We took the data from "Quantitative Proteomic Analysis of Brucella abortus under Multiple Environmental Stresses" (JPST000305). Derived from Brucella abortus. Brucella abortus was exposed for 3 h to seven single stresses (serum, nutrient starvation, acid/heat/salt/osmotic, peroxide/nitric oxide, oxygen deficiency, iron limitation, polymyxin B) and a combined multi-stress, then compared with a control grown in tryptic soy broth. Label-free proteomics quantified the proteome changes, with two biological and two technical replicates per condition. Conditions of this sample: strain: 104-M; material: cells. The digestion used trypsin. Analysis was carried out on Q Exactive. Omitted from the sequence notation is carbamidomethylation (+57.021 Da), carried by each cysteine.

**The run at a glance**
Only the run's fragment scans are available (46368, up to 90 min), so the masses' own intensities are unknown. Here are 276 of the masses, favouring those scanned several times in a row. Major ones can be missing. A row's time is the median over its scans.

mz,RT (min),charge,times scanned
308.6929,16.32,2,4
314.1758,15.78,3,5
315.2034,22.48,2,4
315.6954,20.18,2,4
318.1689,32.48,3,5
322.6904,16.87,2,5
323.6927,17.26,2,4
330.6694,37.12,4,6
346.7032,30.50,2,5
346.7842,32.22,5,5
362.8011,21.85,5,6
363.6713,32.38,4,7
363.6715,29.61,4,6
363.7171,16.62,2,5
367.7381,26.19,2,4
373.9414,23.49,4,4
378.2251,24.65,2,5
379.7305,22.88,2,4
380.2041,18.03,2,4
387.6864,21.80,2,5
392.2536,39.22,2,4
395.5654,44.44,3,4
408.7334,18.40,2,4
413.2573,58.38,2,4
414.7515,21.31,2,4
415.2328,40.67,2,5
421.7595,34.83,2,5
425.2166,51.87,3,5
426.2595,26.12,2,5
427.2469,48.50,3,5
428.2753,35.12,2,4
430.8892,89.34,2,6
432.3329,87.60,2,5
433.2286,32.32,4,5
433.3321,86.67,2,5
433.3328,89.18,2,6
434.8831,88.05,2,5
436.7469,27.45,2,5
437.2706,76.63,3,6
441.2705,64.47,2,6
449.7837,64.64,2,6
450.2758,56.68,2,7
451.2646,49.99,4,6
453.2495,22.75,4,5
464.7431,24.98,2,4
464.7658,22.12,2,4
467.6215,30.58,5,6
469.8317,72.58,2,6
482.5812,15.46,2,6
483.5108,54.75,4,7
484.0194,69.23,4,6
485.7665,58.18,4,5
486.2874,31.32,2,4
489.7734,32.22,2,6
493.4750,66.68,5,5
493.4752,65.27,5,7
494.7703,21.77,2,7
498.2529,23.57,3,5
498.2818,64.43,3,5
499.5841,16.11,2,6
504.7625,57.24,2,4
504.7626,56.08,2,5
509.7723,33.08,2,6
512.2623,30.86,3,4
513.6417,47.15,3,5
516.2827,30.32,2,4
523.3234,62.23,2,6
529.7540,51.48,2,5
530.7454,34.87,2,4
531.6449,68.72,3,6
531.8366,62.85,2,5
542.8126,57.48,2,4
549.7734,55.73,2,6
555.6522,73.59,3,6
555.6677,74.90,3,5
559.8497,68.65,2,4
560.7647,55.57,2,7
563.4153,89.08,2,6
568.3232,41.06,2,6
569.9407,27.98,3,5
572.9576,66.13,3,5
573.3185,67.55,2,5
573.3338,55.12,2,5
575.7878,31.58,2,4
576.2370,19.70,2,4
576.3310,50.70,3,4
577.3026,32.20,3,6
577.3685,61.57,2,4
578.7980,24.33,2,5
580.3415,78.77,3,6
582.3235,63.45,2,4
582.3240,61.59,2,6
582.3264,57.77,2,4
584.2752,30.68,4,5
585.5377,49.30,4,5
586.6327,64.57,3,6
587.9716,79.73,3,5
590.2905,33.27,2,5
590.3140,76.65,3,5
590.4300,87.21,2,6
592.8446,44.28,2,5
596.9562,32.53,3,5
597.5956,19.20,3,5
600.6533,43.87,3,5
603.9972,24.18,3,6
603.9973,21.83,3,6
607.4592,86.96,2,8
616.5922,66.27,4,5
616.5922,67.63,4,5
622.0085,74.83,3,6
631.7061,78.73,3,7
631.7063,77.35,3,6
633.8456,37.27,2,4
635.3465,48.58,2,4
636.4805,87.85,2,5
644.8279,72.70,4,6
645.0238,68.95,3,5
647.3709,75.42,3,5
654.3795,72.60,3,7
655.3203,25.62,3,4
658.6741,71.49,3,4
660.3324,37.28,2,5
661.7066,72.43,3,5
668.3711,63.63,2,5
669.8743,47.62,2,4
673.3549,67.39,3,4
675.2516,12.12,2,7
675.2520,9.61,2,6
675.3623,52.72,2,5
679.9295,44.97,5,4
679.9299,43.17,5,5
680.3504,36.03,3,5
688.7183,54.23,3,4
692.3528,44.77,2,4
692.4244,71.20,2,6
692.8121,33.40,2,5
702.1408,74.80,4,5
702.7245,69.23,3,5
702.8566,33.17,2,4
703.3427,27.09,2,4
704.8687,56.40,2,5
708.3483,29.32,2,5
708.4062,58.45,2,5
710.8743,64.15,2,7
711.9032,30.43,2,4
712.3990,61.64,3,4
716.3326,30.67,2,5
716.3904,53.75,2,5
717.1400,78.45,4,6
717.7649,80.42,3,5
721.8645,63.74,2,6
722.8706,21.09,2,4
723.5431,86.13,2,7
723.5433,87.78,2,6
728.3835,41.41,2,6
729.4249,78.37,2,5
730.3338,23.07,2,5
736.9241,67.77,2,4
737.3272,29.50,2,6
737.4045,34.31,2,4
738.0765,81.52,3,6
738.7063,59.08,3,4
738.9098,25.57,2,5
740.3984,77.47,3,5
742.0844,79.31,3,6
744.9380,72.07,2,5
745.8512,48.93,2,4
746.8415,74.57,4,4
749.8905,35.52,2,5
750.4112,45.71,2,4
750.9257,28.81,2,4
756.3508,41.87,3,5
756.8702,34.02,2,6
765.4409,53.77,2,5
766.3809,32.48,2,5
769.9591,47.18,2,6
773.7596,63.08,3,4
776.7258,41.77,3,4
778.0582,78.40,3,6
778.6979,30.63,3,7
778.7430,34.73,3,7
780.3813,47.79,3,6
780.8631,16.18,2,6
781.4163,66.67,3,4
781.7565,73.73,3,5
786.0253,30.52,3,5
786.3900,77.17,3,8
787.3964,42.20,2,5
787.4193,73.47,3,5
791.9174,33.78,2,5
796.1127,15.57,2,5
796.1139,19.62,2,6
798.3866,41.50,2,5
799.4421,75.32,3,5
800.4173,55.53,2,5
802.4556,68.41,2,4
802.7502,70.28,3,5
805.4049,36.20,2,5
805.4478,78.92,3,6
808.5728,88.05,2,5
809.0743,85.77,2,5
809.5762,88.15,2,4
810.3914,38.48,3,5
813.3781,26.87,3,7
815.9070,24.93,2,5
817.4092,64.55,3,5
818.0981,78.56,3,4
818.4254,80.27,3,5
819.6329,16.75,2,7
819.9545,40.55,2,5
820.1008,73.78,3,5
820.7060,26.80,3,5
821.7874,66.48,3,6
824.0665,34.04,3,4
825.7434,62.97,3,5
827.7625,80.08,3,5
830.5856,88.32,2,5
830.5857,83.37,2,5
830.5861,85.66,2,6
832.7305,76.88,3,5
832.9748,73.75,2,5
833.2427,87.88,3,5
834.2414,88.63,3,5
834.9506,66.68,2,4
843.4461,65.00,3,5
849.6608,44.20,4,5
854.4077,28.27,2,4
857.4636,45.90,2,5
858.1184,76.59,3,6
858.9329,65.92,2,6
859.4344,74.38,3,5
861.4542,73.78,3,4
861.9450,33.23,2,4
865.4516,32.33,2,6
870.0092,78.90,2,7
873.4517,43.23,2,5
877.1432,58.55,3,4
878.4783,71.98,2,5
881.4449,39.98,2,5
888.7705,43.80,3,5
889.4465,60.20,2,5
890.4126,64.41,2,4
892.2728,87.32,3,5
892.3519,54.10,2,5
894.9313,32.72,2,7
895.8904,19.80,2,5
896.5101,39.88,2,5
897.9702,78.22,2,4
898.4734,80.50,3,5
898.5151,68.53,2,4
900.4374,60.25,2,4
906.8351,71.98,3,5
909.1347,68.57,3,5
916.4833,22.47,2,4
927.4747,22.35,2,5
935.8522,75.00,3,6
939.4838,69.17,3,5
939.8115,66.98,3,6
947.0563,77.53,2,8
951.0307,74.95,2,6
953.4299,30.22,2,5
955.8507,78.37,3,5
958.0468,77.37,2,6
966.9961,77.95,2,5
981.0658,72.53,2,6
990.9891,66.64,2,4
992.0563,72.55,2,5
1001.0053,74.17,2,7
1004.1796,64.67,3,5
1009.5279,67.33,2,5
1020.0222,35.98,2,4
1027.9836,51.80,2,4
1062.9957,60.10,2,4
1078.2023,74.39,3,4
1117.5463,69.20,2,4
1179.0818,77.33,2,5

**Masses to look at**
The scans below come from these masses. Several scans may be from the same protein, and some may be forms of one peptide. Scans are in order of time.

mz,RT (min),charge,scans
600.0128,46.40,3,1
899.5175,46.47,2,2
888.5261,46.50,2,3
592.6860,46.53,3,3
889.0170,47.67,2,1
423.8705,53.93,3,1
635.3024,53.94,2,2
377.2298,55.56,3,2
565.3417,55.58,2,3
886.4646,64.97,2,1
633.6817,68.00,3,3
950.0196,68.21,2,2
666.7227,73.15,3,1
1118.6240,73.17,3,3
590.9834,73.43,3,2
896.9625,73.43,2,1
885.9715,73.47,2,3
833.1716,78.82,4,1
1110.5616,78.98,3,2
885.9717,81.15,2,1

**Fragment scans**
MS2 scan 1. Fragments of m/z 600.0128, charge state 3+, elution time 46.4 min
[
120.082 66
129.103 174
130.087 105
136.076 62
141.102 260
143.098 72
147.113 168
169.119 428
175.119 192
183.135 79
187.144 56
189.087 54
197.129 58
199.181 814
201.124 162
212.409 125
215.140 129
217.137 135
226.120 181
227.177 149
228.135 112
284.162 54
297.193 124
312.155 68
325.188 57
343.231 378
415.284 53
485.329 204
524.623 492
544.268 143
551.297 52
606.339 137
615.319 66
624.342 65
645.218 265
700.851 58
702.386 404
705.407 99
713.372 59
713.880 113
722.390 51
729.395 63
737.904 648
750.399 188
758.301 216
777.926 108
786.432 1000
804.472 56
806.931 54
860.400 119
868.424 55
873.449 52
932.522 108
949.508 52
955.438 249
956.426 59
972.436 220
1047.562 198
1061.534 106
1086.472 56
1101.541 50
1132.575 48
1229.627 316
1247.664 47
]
Proposed sequence: LIPAGVGLQIDNNKPVK plus a sodium ion in place of a proton (+21.982 Da), site not determined
Certainty: possible, 40%
Close rivals: none found
Source protein: Invasion associated locus B family protein (BruAb2_0649, Q577X4), if the peptide is right
Marked peaks: 129.103 -> y1-H2O, 130.087 -> y1-NH3, 147.113 -> y1, 199.181 -> a2, 226.120 -> int(PAG), 227.177 -> b2, 228.135 -> int(AGV), 325.188 -> int(PAGV), 343.231 -> y3, 524.623 -> y15 3+, 624.342 -> y11 2+, 702.386 -> y13 2+, 729.395 -> y14-NH3 2+, 737.904 -> y14 2+, 786.432 -> y15 2+, 949.508 -> y8, 1247.664 -> y11

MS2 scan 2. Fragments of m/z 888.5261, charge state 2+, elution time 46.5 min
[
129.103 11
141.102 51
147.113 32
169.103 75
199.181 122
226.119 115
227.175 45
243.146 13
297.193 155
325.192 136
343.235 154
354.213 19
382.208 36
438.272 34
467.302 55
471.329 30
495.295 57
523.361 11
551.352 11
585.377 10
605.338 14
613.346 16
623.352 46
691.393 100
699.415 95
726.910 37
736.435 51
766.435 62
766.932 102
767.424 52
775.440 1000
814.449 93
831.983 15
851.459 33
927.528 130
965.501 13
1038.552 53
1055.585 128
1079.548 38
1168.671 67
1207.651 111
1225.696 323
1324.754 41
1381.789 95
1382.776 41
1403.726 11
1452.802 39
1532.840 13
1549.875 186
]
Proposed sequence: LIPAGVGLQIDNNKPVK
Certainty: confident, 99%
Close rivals: none found
Source protein: Invasion associated locus B family protein (BruAb2_0649, Q577X4)
Marked peaks: 129.103 -> y1-H2O, 147.113 -> y1, 199.181 -> a2, 226.119 -> int(PAG), 227.175 -> b2, 243.146 -> int(NK), 343.235 -> y3, 382.208 -> int(PAGVG), 471.329 -> y4, 495.295 -> int(PAGVGL), 523.361 -> a6, 551.352 -> b6, 585.377 -> y5, 613.346 -> y11 2+, 691.393 -> y13 2+, 699.415 -> y6, 726.910 -> y14 2+, 766.435 -> y15-H2O 2+, 766.932 -> y15-NH3 2+, 775.440 -> y15 2+, 814.449 -> y7, 831.983 -> y16 2+, 927.528 -> y8, 1038.552 -> y9-NH3, 1055.585 -> y9, 1168.671 -> y10, 1225.696 -> y11, 1324.754 -> y12, 1381.789 -> y13, 1452.802 -> y14, 1532.840 -> y15-NH3, 1549.875 -> y15

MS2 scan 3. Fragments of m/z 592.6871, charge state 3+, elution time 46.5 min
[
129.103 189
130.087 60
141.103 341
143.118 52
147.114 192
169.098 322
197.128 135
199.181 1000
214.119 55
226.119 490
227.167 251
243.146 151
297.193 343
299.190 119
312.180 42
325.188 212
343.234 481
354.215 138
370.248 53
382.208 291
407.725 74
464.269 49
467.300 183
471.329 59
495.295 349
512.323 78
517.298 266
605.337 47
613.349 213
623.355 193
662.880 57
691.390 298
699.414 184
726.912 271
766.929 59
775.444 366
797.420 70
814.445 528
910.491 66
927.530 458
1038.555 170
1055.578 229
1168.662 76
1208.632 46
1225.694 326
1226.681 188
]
Same neutral mass as scan 2, at another charge and at about the same time. Shared peaks include scan 2's y8, y9, y10, y11, y11 2+, y13 2+, y14 2+ and y15 2+.
Proposed sequence: LIPAGVGLQIDNNKPVK
Certainty: confident, 99%
Close rivals: none found
Source protein: Invasion associated locus B family protein (BruAb2_0649, Q577X4)
Marked peaks: 129.103 -> y1-H2O, 130.087 -> y1-NH3, 141.103 -> int(PA-CO), 147.114 -> y1, 169.098 -> int(PA), 197.128 -> int(PV), 199.181 -> a2, 214.119 -> int(GVG), 226.119 -> int(PAG), 243.146 -> int(NK), 325.188 -> int(PAGV), 343.234 -> y3, 382.208 -> int(PAGVG), 407.725 -> y7 2+, 464.269 -> y8 2+, 471.329 -> y4, 495.295 -> int(PAGVGL), 517.298 -> y15 3+, 613.349 -> y11 2+, 662.880 -> y12 2+, 691.390 -> y13 2+, 699.414 -> y6, 726.912 -> y14 2+, 766.929 -> y15-NH3 2+, 775.444 -> y15 2+, 797.420 -> y7-NH3, 814.445 -> y7, 910.491 -> y8-NH3, 927.530 -> y8, 1038.555 -> y9-NH3, 1055.578 -> y9, 1168.662 -> y10, 1225.694 -> y11

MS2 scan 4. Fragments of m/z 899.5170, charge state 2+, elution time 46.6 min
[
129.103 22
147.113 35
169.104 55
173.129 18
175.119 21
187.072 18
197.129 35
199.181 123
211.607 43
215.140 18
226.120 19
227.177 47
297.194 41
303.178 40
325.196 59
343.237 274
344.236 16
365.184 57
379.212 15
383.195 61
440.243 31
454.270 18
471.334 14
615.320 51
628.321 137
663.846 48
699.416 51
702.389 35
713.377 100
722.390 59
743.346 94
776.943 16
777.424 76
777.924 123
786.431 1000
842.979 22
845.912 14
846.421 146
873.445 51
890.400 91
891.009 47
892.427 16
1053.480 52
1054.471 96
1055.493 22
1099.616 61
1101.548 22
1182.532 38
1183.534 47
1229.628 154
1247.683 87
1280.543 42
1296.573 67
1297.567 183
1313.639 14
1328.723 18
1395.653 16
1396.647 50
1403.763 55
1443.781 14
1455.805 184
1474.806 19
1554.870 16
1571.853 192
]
Against scan 3, this peptide measures about 21.98 Da heavier. Recurring here: scan 3's y1, y3, y4 and y6. Shifted by that mass, divided by the ion's charge: that scan's y11 to 1247.683, y13 2+ to 702.389, y15 2+ to 786.431.
Proposed sequence: LIPAGVGLQIDNNKPVK + a sodium ion in place of a proton (+21.982 Da) (site open)
Certainty: probable, 90%
Close rivals: none found
Source protein: Invasion associated locus B family protein (BruAb2_0649, Q577X4)
Marked peaks: 129.103 -> y1-H2O, 147.113 -> y1, 197.129 -> int(PV), 199.181 -> a2, 226.120 -> int(PAG), 227.177 -> b2, 343.237 -> y3, 471.334 -> y4, 699.416 -> y6, 702.389 -> y13 2+, 776.943 -> b15 2+, 777.424 -> y15-H2O 2+, 777.924 -> y15-NH3 2+, 786.431 -> y15 2+, 842.979 -> y16 2+, 891.009 -> precursor-NH3 2+, 1099.616 -> b11, 1247.683 -> y11, 1328.723 -> y12-H2O, 1403.763 -> y13, 1455.805 -> b14, 1474.806 -> y14, 1571.853 -> y15

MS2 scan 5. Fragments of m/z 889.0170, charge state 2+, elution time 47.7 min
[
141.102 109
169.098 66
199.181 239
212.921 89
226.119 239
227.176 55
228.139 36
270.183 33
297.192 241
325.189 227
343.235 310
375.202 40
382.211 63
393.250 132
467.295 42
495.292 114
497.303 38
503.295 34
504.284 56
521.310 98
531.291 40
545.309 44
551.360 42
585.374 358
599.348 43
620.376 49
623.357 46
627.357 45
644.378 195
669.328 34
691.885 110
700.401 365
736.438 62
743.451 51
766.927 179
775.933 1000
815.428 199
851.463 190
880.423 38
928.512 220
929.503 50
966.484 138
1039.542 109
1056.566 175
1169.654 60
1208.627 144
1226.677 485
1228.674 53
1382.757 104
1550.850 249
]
Compared with scan 3, the neutral mass is about 0.98 Da heavier. Shared peaks include that scan's y3. Shifted by that mass: scan 3's y6 to 700.401, y7 to 815.428, y8 to 928.512, y9 to 1056.566, y10 to 1169.654.
Proposed sequence: LIPAGVGLQIDN[Deamidated]NKPVK
Certainty: probable, 90%
Close rivals: LIPAGVGLQIDNN[Deamidated]KPVK - unlikely, 5%
Source protein: Invasion associated locus B family protein (BruAb2_0649, Q577X4)
Marked peaks (top candidate): 141.102 -> int(PA-CO), 169.098 -> int(PA), 199.181 -> a2, 226.119 -> int(PAG), 227.176 -> b2, 270.183 -> int(VGL), 325.189 -> int(PAGV), 343.235 -> y3, 382.211 -> int(PAGVG), 495.292 -> int(PAGVGL), 551.360 -> b6, 585.374 -> y5, 691.885 -> y13 2+, 700.401 -> y6, 766.927 -> y15-H2O 2+, 775.933 -> y15 2+, 815.428 -> y7, 928.512 -> y8, 1039.542 -> y9-NH3, 1056.566 -> y9, 1169.654 -> y10, 1226.677 -> y11, 1382.757 -> y13, 1550.850 -> y15

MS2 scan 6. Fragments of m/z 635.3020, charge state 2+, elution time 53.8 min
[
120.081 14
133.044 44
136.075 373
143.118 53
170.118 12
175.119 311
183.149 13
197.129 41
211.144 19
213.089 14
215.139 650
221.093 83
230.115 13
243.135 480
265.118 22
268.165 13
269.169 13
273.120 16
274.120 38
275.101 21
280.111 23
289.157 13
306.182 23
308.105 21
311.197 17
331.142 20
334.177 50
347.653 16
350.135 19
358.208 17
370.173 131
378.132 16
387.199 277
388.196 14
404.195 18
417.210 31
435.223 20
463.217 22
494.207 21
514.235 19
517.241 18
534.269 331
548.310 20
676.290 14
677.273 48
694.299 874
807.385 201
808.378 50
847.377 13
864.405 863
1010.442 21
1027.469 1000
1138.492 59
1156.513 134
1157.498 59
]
Proposed sequence: LEYGICFPDR
Certainty: confident, 99%
Close rivals: none found
Source protein: Invasion associated locus B family protein (BruAb2_0649, Q577X4)
Marked peaks: 120.081 -> immonium F, 133.044 -> immonium C(cam), 136.075 -> immonium Y, 175.119 -> y1, 213.089 -> int(PD), 215.139 -> a2, 221.093 -> int(YG), 243.135 -> b2, 273.120 -> y2-NH3, 274.120 -> int(IC), 280.111 -> int(CF-CO), 308.105 -> int(CF), 331.142 -> int(GIC), 334.177 -> int(YGI), 347.653 -> y5 2+, 350.135 -> int(EYG), 370.173 -> y3-NH3, 387.199 -> y3, 404.195 -> y6 2+, 435.223 -> a4, 463.217 -> b4, 494.207 -> int(YGIC), 514.235 -> y8 2+, 517.241 -> y4-NH3, 534.269 -> y4, 676.290 -> y5-H2O, 677.273 -> y5-NH3, 694.299 -> y5, 807.385 -> y6, 847.377 -> y7-NH3, 864.405 -> y7, 1010.442 -> y8-NH3, 1027.469 -> y8, 1138.492 -> y9-H2O, 1156.513 -> y9

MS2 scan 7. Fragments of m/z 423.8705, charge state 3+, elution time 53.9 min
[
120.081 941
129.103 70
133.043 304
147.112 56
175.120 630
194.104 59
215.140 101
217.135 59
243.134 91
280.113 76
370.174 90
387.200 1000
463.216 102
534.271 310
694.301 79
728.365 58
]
Same neutral mass as scan 6, at another charge and at about the same time. Shared peaks include scan 6's b2, b4, y1, y3, y4 and y5.
Proposed sequence: LEYGICFPDR
Certainty: confident, 99%
Close rivals: none found
Source protein: Invasion associated locus B family protein (BruAb2_0649, Q577X4)
Marked peaks: 120.081 -> immonium F, 133.043 -> immonium C(cam), 175.120 -> y1, 194.104 -> y3 2+, 215.140 -> a2, 243.134 -> b2, 370.174 -> y3-NH3, 387.200 -> y3, 463.216 -> b4, 534.271 -> y4, 694.301 -> y5

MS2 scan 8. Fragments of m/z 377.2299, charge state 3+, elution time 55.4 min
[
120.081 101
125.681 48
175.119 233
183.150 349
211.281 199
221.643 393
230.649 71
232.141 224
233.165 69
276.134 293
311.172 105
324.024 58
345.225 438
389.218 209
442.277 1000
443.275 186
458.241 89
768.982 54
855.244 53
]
Proposed sequence: IFQVTVPIGR
Certainty: confident, 99%
Close rivals: none found
Source protein: Invasion associated locus B family protein (BruAb2_0649, Q577X4)
Marked peaks: 120.081 -> immonium F, 175.119 -> y1, 221.643 -> y4 2+, 232.141 -> y2, 233.165 -> a2, 276.134 -> int(FQ), 345.225 -> y3, 389.218 -> b3, 442.277 -> y4

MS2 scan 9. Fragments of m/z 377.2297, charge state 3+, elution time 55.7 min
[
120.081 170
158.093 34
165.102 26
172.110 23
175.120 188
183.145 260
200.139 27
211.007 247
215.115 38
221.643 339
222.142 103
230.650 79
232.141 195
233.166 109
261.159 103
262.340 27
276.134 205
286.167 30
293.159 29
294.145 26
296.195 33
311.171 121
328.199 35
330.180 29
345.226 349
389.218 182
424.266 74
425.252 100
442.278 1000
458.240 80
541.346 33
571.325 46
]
The same precursor as scan 8 and at about the same time. The peaks in common include scan 8's b3, y1, y2, y3, y4 and y4 2+.
Proposed sequence: IFQVTVPIGR
Certainty: confident, 99%
Close rivals: none found
Source protein: Invasion associated locus B family protein (BruAb2_0649, Q577X4)
Marked peaks: 120.081 -> immonium F, 158.093 -> y1-NH3, 175.120 -> y1, 215.115 -> y2-NH3, 221.643 -> y4 2+, 232.141 -> y2, 233.166 -> a2, 261.159 -> b2, 276.134 -> int(FQ), 328.199 -> y3-NH3, 345.226 -> y3, 389.218 -> b3, 424.266 -> y4-H2O, 425.252 -> y4-NH3, 442.278 -> y4, 541.346 -> y5, 571.325 -> b5-H2O

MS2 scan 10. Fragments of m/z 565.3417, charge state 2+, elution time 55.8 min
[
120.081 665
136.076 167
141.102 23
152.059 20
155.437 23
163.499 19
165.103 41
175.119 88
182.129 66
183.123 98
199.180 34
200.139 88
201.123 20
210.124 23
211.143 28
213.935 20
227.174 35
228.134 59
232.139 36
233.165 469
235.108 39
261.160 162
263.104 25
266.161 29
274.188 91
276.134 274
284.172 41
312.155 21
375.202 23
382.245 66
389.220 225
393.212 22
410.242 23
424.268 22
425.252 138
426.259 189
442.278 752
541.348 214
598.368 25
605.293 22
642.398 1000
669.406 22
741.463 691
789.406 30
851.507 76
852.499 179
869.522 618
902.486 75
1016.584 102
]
The same neutral mass as scan 8, at another charge and at about the same time. Recurring here: scan 8's b3, y1, y2 and y4.
Proposed sequence: IFQVTVPIGR
Certainty: confident, 99%
Close rivals: none found
Source protein: Invasion associated locus B family protein (BruAb2_0649, Q577X4)
Marked peaks: 120.081 -> immonium F, 175.119 -> y1, 200.139 -> int(QV-CO), 201.123 -> int(VT), 211.143 -> int(PI), 228.134 -> int(QV), 232.139 -> y2, 233.165 -> a2, 261.160 -> b2, 276.134 -> int(FQ), 375.202 -> int(FQV), 389.220 -> b3, 424.268 -> y4-H2O, 425.252 -> y4-NH3, 426.259 -> y8-H2O 2+, 442.278 -> y4, 541.348 -> y5, 642.398 -> y6, 741.463 -> y7, 851.507 -> y8-H2O, 852.499 -> y8-NH3, 869.522 -> y8, 1016.584 -> y9

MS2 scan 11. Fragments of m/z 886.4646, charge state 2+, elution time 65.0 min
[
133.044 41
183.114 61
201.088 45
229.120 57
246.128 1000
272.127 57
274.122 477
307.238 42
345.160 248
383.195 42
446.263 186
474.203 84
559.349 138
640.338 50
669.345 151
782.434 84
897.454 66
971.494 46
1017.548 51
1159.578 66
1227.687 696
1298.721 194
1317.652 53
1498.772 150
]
Proposed sequence: CIAEAPLTDELIN[Deamidated]ALK
Certainty: probable, 85%
Close rivals: none found
Source protein: Invasion associated locus B family protein (BruAb2_0649, Q577X4)
Marked peaks: 133.044 -> a1, 201.088 -> int(AE), 229.120 -> int(IN[Deamidated]), 246.128 -> a2, 272.127 -> int(AEA), 274.122 -> b2, 345.160 -> b3, 446.263 -> y4, 474.203 -> b4, 559.349 -> y5, 669.345 -> int(PLTDEL), 1017.548 -> y9, 1227.687 -> y11, 1298.721 -> y12

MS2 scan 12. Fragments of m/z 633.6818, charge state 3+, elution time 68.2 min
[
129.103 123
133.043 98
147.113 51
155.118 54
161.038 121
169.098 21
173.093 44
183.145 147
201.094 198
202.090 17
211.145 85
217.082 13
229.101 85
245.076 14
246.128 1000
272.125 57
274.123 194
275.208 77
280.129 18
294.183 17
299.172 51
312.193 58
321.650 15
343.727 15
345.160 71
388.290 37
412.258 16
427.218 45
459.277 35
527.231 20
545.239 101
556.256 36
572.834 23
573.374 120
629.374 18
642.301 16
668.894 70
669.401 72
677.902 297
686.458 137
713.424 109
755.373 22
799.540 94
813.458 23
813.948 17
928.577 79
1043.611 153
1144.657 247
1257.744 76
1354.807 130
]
Compared with scan 11, the neutral mass is about 127.11 Da heavier. The peaks in common include that scan's b2 and b3. Shifted by that mass: scan 11's y4 to 573.374 (y5 here), y5 to 686.458 (y6 here), y9 to 1144.657 (y10 here), y11 to 1354.807 (y12 here).
Proposed sequence: CIAEAPLTDELINALKK
Certainty: confident, 99%
Close rivals: none found
Source protein: Invasion associated locus B family protein (BruAb2_0649, Q577X4)
Marked peaks: 129.103 -> y1-H2O, 133.043 -> a1, 147.113 -> y1, 169.098 -> int(AP), 211.145 -> int(PL), 217.082 -> int(TD), 245.076 -> int(DE), 246.128 -> a2, 272.125 -> int(AEA), 274.123 -> b2, 275.208 -> y2, 294.183 -> int(PLT-H2O), 299.172 -> int(INA), 312.193 -> int(PLT), 343.727 -> y6 2+, 345.160 -> b3, 388.290 -> y3, 412.258 -> int(LINA), 427.218 -> int(PLTD), 527.231 -> b5-H2O, 545.239 -> b5, 572.834 -> y10 2+, 573.374 -> y5, 629.374 -> y11 2+, 642.301 -> b6, 668.894 -> y12-H2O 2+, 669.401 -> y12-H2O 2+ M+1, 677.902 -> y12 2+, 686.458 -> y6, 713.424 -> y13 2+, 755.373 -> b7, 799.540 -> y7, 813.458 -> y15 2+, 928.577 -> y8, 1043.611 -> y9, 1144.657 -> y10, 1257.744 -> y11, 1354.807 -> y12

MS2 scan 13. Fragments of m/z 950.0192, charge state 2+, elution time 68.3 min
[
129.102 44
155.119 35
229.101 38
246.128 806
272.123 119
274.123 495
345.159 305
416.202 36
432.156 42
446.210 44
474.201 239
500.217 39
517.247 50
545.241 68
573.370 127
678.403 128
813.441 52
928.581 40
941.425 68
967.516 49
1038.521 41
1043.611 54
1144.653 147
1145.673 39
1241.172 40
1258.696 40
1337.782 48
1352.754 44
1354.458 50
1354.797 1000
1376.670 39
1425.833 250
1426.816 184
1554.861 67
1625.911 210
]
Same neutral mass as scan 12, at another charge and at about the same time. Shared peaks include that scan's b2, b3, b5, y5, y8, y9, y10 and y12.
Proposed sequence: CIAEAPLTDELINALKK
Certainty: confident, 99%
Close rivals: none found
Source protein: Invasion associated locus B family protein (BruAb2_0649, Q577X4)
Marked peaks: 129.102 -> y1-H2O, 246.128 -> a2, 272.123 -> int(AEA), 274.123 -> b2, 345.159 -> b3, 446.210 -> a4, 474.201 -> b4, 517.247 -> a5, 545.241 -> b5, 573.370 -> y5, 928.581 -> y8, 1043.611 -> y9, 1144.653 -> y10, 1337.782 -> y12-NH3, 1354.797 -> y12, 1425.833 -> y13, 1554.861 -> y14, 1625.911 -> y15

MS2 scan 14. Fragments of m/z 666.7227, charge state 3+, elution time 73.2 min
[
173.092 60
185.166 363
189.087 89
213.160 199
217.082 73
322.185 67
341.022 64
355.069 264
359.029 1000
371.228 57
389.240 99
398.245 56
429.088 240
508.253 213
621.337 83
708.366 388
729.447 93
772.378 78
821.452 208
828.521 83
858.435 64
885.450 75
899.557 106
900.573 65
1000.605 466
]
Proposed sequence: IVTADSGQLLTAVNLIEIK
Certainty: probable, 90%
Close rivals: none found
Source protein: Invasion associated locus B family protein (BruAb2_0649, Q577X4)
Marked peaks: 185.166 -> a2, 213.160 -> b2, 371.228 -> y3-H2O, 389.240 -> y3, 729.447 -> y6, 772.378 -> b8, 828.521 -> y7, 899.557 -> y8, 1000.605 -> y9

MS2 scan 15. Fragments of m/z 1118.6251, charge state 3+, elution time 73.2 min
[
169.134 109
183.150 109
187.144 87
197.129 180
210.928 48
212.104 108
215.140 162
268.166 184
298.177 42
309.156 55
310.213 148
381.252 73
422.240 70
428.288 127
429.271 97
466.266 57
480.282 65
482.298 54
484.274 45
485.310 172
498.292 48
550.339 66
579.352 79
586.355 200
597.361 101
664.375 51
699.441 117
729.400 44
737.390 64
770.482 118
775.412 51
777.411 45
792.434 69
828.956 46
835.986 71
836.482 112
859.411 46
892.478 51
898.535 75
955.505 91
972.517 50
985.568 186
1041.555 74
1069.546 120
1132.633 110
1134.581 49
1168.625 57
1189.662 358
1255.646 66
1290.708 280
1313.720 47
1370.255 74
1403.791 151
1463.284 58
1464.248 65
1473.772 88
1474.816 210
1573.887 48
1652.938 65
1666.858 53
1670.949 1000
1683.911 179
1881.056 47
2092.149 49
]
Proposed sequence: LTLTSVNYQNKPNPIPVALTGFSQALTGPALK
Certainty: confident, 99%
Close rivals: none found
Source protein: Invasion associated locus B family protein (BruAb2_0649, Q577X4)
Marked peaks: 187.144 -> a2, 197.129 -> b2-H2O, 212.104 -> int(PN), 215.140 -> b2, 268.166 -> int(PVA), 309.156 -> int(PNP), 310.213 -> b3-H2O, 381.252 -> int(IPVA), 422.240 -> int(PNPI), 428.288 -> y4, 429.271 -> b4, 482.298 -> int(PVALT), 485.310 -> y5, 498.292 -> b5-H2O, 586.355 -> y6, 597.361 -> b6-H2O, 699.441 -> y7, 737.390 -> b13 2+, 770.482 -> y8, 777.411 -> b14-NH3 2+, 835.986 -> y17 2+, 836.482 -> y17 2+ M+1, 892.478 -> b8, 898.535 -> y9, 985.568 -> y10, 1132.633 -> y11, 1134.581 -> b10, 1189.662 -> y12, 1290.708 -> y13, 1370.255 -> y26 2+, 1403.791 -> y14, 1463.284 -> y28 2+, 1473.772 -> b13, 1474.816 -> y15, 1573.887 -> y16, 1652.938 -> y17-H2O, 1670.949 -> y17, 1683.911 -> b15

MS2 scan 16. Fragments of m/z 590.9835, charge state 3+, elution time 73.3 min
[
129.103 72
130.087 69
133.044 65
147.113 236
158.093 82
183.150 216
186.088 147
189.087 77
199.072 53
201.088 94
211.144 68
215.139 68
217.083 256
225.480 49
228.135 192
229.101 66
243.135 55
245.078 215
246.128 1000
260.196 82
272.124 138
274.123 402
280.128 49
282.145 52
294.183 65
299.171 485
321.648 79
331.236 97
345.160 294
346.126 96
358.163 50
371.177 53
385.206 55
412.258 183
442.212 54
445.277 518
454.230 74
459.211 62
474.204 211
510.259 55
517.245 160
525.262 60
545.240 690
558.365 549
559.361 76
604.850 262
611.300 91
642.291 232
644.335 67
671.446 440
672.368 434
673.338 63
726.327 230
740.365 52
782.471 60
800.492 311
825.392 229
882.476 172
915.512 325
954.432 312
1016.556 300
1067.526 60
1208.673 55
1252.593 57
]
Compared with scan 11, the neutral mass is about 0.99 Da lighter. The peaks in common include that scan's b2, b3 and b4. Shifted by that mass: scan 11's y4 to 445.277, y5 to 558.365, y9 to 1016.556.
Proposed sequence: CIAEAPLTDELINALK
Certainty: confident, 99%
Close rivals: none found
Source protein: Invasion associated locus B family protein (BruAb2_0649, Q577X4)
Marked peaks: 129.103 -> y1-H2O, 130.087 -> y1-NH3, 133.044 -> a1, 147.113 -> y1, 158.093 -> int(NA-CO), 183.150 -> int(PL-CO), 186.088 -> int(NA), 189.087 -> int(TD-CO), 199.072 -> int(TD-H2O), 201.088 -> int(AE), 211.144 -> int(PL), 215.139 -> int(LT), 217.083 -> int(TD), 228.135 -> int(IN), 243.135 -> int(EL), 245.078 -> int(DE), 246.128 -> a2, 260.196 -> y2, 272.124 -> int(AEA), 274.123 -> b2, 299.171 -> int(INA), 331.236 -> y3, 345.160 -> b3, 346.126 -> int(TDE), 358.163 -> int(DEL), 385.206 -> int(IAEA), 412.258 -> int(LINA), 445.277 -> y4, 459.211 -> int(LTDE), 474.204 -> b4, 517.245 -> a5, 545.240 -> b5, 558.365 -> y5, 604.850 -> y11-H2O 2+, 642.291 -> b6, 671.446 -> y6, 782.471 -> y7-H2O, 800.492 -> y7, 915.512 -> y8, 1016.556 -> y9, 1208.673 -> y11-H2O

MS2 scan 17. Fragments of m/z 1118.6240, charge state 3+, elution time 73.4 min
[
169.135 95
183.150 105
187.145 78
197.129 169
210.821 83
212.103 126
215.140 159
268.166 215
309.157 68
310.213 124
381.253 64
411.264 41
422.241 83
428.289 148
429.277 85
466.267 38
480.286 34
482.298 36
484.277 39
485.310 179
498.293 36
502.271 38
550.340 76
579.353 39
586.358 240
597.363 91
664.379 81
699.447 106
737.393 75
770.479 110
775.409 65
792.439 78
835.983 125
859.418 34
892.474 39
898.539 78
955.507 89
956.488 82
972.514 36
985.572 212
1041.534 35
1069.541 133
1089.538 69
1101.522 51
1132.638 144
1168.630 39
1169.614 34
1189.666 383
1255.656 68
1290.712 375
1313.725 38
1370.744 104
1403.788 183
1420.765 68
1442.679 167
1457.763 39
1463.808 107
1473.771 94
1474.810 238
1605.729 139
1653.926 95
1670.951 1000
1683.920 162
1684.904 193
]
The same precursor as scan 15 and at about the same time. Recurring here: scan 15's y9, y10, y11, y12, y13, y14, y17 and y17 2+.
Proposed sequence: LTLTSVNYQNKPNPIPVALTGFSQALTGPALK
Certainty: confident, 99%
Close rivals: none found
Source protein: Invasion associated locus B family protein (BruAb2_0649, Q577X4)
Marked peaks: 187.145 -> a2, 197.129 -> b2-H2O, 212.103 -> int(PN), 215.140 -> b2, 268.166 -> int(PVA), 309.157 -> int(PNP), 310.213 -> b3-H2O, 381.253 -> int(IPVA), 411.264 -> b4-H2O, 422.241 -> int(PNPI), 428.289 -> y4, 429.277 -> b4, 482.298 -> int(PVALT), 484.277 -> y10-H2O 2+, 485.310 -> y5, 498.293 -> b5-H2O, 586.358 -> y6, 597.363 -> b6-H2O, 699.447 -> y7, 737.393 -> b13 2+, 770.479 -> y8, 835.983 -> y17 2+, 892.474 -> b8, 898.539 -> y9, 985.572 -> y10, 1132.638 -> y11, 1189.666 -> y12, 1290.712 -> y13, 1403.788 -> y14, 1463.808 -> b28 2+, 1473.771 -> b13, 1653.926 -> y17-NH3, 1670.951 -> y17, 1683.920 -> b15

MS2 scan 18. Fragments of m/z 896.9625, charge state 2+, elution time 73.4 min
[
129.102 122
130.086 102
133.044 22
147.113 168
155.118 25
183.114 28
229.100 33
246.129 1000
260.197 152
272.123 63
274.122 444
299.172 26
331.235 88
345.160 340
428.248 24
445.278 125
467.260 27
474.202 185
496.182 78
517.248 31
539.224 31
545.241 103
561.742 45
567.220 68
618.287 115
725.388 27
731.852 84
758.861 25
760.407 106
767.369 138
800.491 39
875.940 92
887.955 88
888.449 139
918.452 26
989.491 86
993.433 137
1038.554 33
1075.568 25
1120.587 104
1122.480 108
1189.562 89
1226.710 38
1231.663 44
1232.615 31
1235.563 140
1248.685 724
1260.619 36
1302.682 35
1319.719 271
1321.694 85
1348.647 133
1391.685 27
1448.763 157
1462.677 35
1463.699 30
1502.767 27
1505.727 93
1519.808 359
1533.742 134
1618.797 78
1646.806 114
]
Compared with scan 16, this peptide measures about 21.98 Da heavier. Recurring here: that scan's b3, b4, b5, y1, y2, y3, y4 and y7. Moved by the same mass: that scan's y9 to 1038.554.
Proposed sequence: CIAEAPLTDELINALK and a sodium ion in place of a proton (+21.982 Da), position not fixed by the fragments
Certainty: probable, 90%
Close rivals: none found
Source protein: Invasion associated locus B family protein (BruAb2_0649, Q577X4)
Marked peaks: 129.102 -> y1-H2O, 130.086 -> y1-NH3, 133.044 -> a1, 147.113 -> y1, 246.129 -> a2, 260.197 -> y2, 272.123 -> int(AEA), 274.122 -> b2, 299.172 -> int(INA), 331.235 -> y3, 345.160 -> b3, 428.248 -> y4-NH3, 445.278 -> y4, 474.202 -> b4, 517.248 -> a5, 545.241 -> b5, 760.407 -> y14 2+, 800.491 -> y7, 887.955 -> precursor-H2O 2+, 888.449 -> precursor-NH3 2+, 993.433 -> b9, 1038.554 -> y9, 1122.480 -> b10, 1231.663 -> y11-NH3, 1235.563 -> b11, 1248.685 -> y11, 1302.682 -> y12-NH3, 1319.719 -> y12, 1348.647 -> b12, 1448.763 -> y13, 1462.677 -> b13, 1502.767 -> y14-NH3, 1505.727 -> a14, 1519.808 -> y14, 1533.742 -> b14, 1646.806 -> b15

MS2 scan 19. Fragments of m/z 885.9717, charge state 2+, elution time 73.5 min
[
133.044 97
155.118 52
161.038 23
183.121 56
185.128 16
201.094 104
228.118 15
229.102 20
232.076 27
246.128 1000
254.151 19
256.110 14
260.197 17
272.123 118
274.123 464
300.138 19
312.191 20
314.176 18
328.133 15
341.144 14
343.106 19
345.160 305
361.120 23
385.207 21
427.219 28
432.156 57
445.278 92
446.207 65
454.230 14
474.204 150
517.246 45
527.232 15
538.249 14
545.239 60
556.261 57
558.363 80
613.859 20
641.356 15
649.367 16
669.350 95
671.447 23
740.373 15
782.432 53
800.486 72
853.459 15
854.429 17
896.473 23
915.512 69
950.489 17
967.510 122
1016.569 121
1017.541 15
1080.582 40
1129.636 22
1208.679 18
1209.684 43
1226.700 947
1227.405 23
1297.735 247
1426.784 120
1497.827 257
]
The same neutral mass as scan 16, in a different charge state and at about the same time. The peaks in common include that scan's b5, y2, y4, y5, y6, y7, y8 and y9.
Proposed sequence: CIAEAPLTDELINALK
Certainty: confident, 99%
Close rivals: none found
Source protein: Invasion associated locus B family protein (BruAb2_0649, Q577X4)
Marked peaks: 133.044 -> a1, 185.128 -> int(IA), 246.128 -> a2, 256.110 -> b2-H2O, 260.197 -> y2, 272.123 -> int(AEA), 274.123 -> b2, 312.191 -> int(PLT), 345.160 -> b3, 385.207 -> int(IAEA), 427.219 -> int(PLTD), 445.278 -> y4, 446.207 -> a4, 474.204 -> b4, 517.246 -> a5, 527.232 -> b5-H2O, 545.239 -> b5, 556.261 -> int(PLTDE), 558.363 -> y5, 613.859 -> y11 2+, 649.367 -> y12 2+, 669.350 -> int(PLTDEL), 671.447 -> y6, 800.486 -> y7, 915.512 -> y8, 1016.569 -> y9, 1129.636 -> y10, 1208.679 -> y11-H2O, 1209.684 -> y11-NH3, 1226.700 -> y11, 1297.735 -> y12, 1426.784 -> y13, 1497.827 -> y14

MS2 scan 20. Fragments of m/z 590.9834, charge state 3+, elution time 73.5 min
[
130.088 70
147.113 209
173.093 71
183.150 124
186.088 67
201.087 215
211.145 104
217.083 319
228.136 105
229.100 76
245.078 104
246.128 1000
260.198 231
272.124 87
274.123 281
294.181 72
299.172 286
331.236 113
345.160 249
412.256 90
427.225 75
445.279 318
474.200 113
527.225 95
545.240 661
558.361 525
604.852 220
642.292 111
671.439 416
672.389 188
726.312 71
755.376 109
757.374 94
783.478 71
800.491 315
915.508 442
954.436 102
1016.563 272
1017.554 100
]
Same precursor as scan 16 and at about the same time. Shared peaks include scan 16's y2, y3, y4, y5, y6, y7, y8 and y9.
Proposed sequence: CIAEAPLTDELINALK
Certainty: confident, 99%
Close rivals: none found
Source protein: Invasion associated locus B family protein (BruAb2_0649, Q577X4)
Marked peaks: 130.088 -> y1-NH3, 147.113 -> y1, 173.093 -> int(AE-CO), 183.150 -> int(PL-CO), 186.088 -> int(NA), 201.087 -> int(AE), 211.145 -> int(PL), 217.083 -> int(TD), 228.136 -> int(IN), 245.078 -> int(DE), 246.128 -> a2, 260.198 -> y2, 272.124 -> int(AEA), 274.123 -> b2, 299.172 -> int(INA), 331.236 -> y3, 345.160 -> b3, 412.256 -> int(LINA), 445.279 -> y4, 474.200 -> b4, 527.225 -> b5-H2O, 545.240 -> b5, 558.361 -> y5, 604.852 -> y11-H2O 2+, 642.292 -> b6, 671.439 -> y6, 755.376 -> b7, 800.491 -> y7, 915.508 -> y8, 1016.563 -> y9

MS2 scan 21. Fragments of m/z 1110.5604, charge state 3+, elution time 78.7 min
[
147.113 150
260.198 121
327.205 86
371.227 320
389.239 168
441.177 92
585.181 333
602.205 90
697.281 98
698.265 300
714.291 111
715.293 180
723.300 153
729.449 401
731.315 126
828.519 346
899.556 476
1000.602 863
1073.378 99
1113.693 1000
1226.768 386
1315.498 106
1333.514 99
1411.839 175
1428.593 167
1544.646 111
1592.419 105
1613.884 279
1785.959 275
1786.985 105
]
Compared with scan 14, this peptide measures about 1331.51 Da heavier. Shared peaks include that scan's y3, y6, y7, y8 and y9. Moved by the same mass: scan 14's b2 to 1544.646 (b13 here).
Proposed sequence: QEDNDICNTQNIVTADSGQLLTAVNLIEIK
Certainty: probable, 90%
Close rivals: none found
Source protein: Invasion associated locus B family protein (BruAb2_0649, Q577X4)
Marked peaks: 147.113 -> y1, 260.198 -> y2, 327.205 -> int(NIV), 371.227 -> y3-H2O, 389.239 -> y3, 585.181 -> b5-NH3, 602.205 -> b5, 697.281 -> b6-H2O, 698.265 -> b6-NH3, 715.293 -> b6, 729.449 -> y6, 828.519 -> y7, 899.556 -> y8, 1000.602 -> y9, 1073.378 -> b9-NH3, 1113.693 -> y10, 1226.768 -> y11, 1315.498 -> b11-NH3, 1411.839 -> y13, 1544.646 -> b13

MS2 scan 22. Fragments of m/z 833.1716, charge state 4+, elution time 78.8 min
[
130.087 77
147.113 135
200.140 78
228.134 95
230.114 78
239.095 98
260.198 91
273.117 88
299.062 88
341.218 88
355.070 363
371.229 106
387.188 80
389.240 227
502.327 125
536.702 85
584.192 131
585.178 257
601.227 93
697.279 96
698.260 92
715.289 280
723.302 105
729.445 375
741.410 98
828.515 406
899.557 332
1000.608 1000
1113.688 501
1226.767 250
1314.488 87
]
The same neutral mass as scan 21, at another charge and at about the same time. Shared peaks include that scan's y2, y3, y6, y7, y8, y9, y10 and y11.
Proposed sequence: QEDNDICNTQNIVTADSGQLLTAVNLIEIK
Certainty: probable, 90%
Close rivals: none found
Source protein: Invasion associated locus B family protein (BruAb2_0649, Q577X4)
Marked peaks: 130.087 -> y1-NH3, 147.113 -> y1, 200.140 -> int(NI-CO), 228.134 -> int(NI), 230.114 -> a2, 260.198 -> y2, 341.218 -> int(NLI), 371.229 -> y3-H2O, 387.188 -> int(VTAD), 389.240 -> y3, 502.327 -> y4, 584.192 -> b5-H2O, 585.178 -> b5-NH3, 697.279 -> b6-H2O, 698.260 -> b6-NH3, 715.289 -> b6, 729.445 -> y6, 828.515 -> y7, 899.557 -> y8, 1000.608 -> y9, 1113.688 -> y10, 1226.767 -> y11, 1314.488 -> b11-H2O

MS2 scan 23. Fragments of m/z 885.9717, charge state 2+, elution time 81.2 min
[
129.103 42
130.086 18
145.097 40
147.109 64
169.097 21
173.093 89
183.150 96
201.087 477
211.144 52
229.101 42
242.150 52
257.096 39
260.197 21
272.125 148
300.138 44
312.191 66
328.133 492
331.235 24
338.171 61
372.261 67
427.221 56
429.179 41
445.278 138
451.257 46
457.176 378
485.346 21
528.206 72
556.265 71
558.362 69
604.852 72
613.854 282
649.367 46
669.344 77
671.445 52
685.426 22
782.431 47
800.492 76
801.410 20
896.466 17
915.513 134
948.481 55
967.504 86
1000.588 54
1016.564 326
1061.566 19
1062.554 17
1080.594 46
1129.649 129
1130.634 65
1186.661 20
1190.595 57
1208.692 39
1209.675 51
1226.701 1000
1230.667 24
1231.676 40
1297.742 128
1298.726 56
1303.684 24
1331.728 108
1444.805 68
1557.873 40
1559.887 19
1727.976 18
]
The same precursor as scan 19, but 8 min later. The peaks in common include that scan's y7, y8, y9, y10, y11, y11 2+, y12 and y12 2+.
Proposed sequence: CIAEAPLTDELINALK
Certainty: confident, 99%
Close rivals: none found
Source protein: Invasion associated locus B family protein (BruAb2_0649, Q577X4)
Marked peaks: 129.103 -> y1-H2O, 130.086 -> y1-NH3, 169.097 -> int(AP), 183.150 -> int(PL-CO), 201.087 -> int(AE), 211.144 -> int(PL), 260.197 -> y2, 272.125 -> int(AEA), 312.191 -> int(PLT), 331.235 -> y3, 427.221 -> int(PLTD), 445.278 -> y4, 556.265 -> int(PLTDE), 558.362 -> y5, 604.852 -> y11-H2O 2+, 613.854 -> y11 2+, 649.367 -> y12 2+, 669.344 -> int(PLTDEL), 671.445 -> y6, 800.492 -> y7, 915.513 -> y8, 1016.564 -> y9, 1129.649 -> y10, 1208.692 -> y11-H2O, 1209.675 -> y11-NH3, 1226.701 -> y11, 1297.742 -> y12
Likely interfering peptide: TALQNAASVAGLLITTEAMIAELPKK (3+, m/z 885.50): 173.093 -> b2, 372.261 -> y3, 485.346 -> y4, 685.426 -> y6, 1000.588 -> y9, 1331.728 -> y12, 1444.805 -> y13

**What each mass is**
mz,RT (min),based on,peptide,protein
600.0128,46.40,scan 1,"LIPAGVGLQIDNNKPVK and a sodium ion in place of a proton (+21.982 Da), position not fixed by the fragments (only a guess)","Invasion associated locus B family protein (Q577X4), if the peptide is right"
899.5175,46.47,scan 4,"LIPAGVGLQIDNNKPVK and a sodium ion in place of a proton (+21.982 Da), position not fixed by the fragments",Invasion associated locus B family protein (Q577X4)
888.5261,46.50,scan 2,LIPAGVGLQIDNNKPVK,Invasion associated locus B family protein (Q577X4)
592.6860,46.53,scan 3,LIPAGVGLQIDNNKPVK,Invasion associated locus B family protein (Q577X4)
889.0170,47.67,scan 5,LIPAGVGLQIDN[Deamidated]NKPVK (site uncertain),Invasion associated locus B family protein (Q577X4)
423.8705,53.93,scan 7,LEYGICFPDR,Invasion associated locus B family protein (Q577X4)
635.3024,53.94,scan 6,LEYGICFPDR,Invasion associated locus B family protein (Q577X4)
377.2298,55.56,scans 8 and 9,IFQVTVPIGR,Invasion associated locus B family protein (Q577X4)
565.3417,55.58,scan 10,IFQVTVPIGR,Invasion associated locus B family protein (Q577X4)
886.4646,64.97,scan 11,CIAEAPLTDELIN[Deamidated]ALK,Invasion associated locus B family protein (Q577X4)
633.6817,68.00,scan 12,CIAEAPLTDELINALKK,Invasion associated locus B family protein (Q577X4)
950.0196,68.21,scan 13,CIAEAPLTDELINALKK,Invasion associated locus B family protein (Q577X4)
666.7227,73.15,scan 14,IVTADSGQLLTAVNLIEIK,Invasion associated locus B family protein (Q577X4)
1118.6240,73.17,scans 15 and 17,LTLTSVNYQNKPNPIPVALTGFSQALTGPALK,Invasion associated locus B family protein (Q577X4)
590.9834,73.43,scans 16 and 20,CIAEAPLTDELINALK,Invasion associated locus B family protein (Q577X4)
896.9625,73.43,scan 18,CIAEAPLTDELINALK with a sodium ion in place of a proton (+21.982 Da) (unlocalised),Invasion associated locus B family protein (Q577X4)
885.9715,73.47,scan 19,CIAEAPLTDELINALK,Invasion associated locus B family protein (Q577X4)
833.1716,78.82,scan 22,QEDNDICNTQNIVTADSGQLLTAVNLIEIK,Invasion associated locus B family protein (Q577X4)
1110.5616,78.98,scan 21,QEDNDICNTQNIVTADSGQLLTAVNLIEIK,Invasion associated locus B family protein (Q577X4)
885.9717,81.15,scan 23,CIAEAPLTDELINALK,Invasion associated locus B family protein (Q577X4)

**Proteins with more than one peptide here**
- Scans 2, 3, 4, 5, 6, 7, 8, 9, 10, 11, 12, 13, 14, 15, 16, 17, 18, 19, 20, 21, 22 and 23: 8 peptides of Invasion associated locus B family protein (BruAb2_0649, Q577X4). These scans cover residues 43-72, 79-132 and 136-167 of its 205 residues. Scan 1 may belong here too.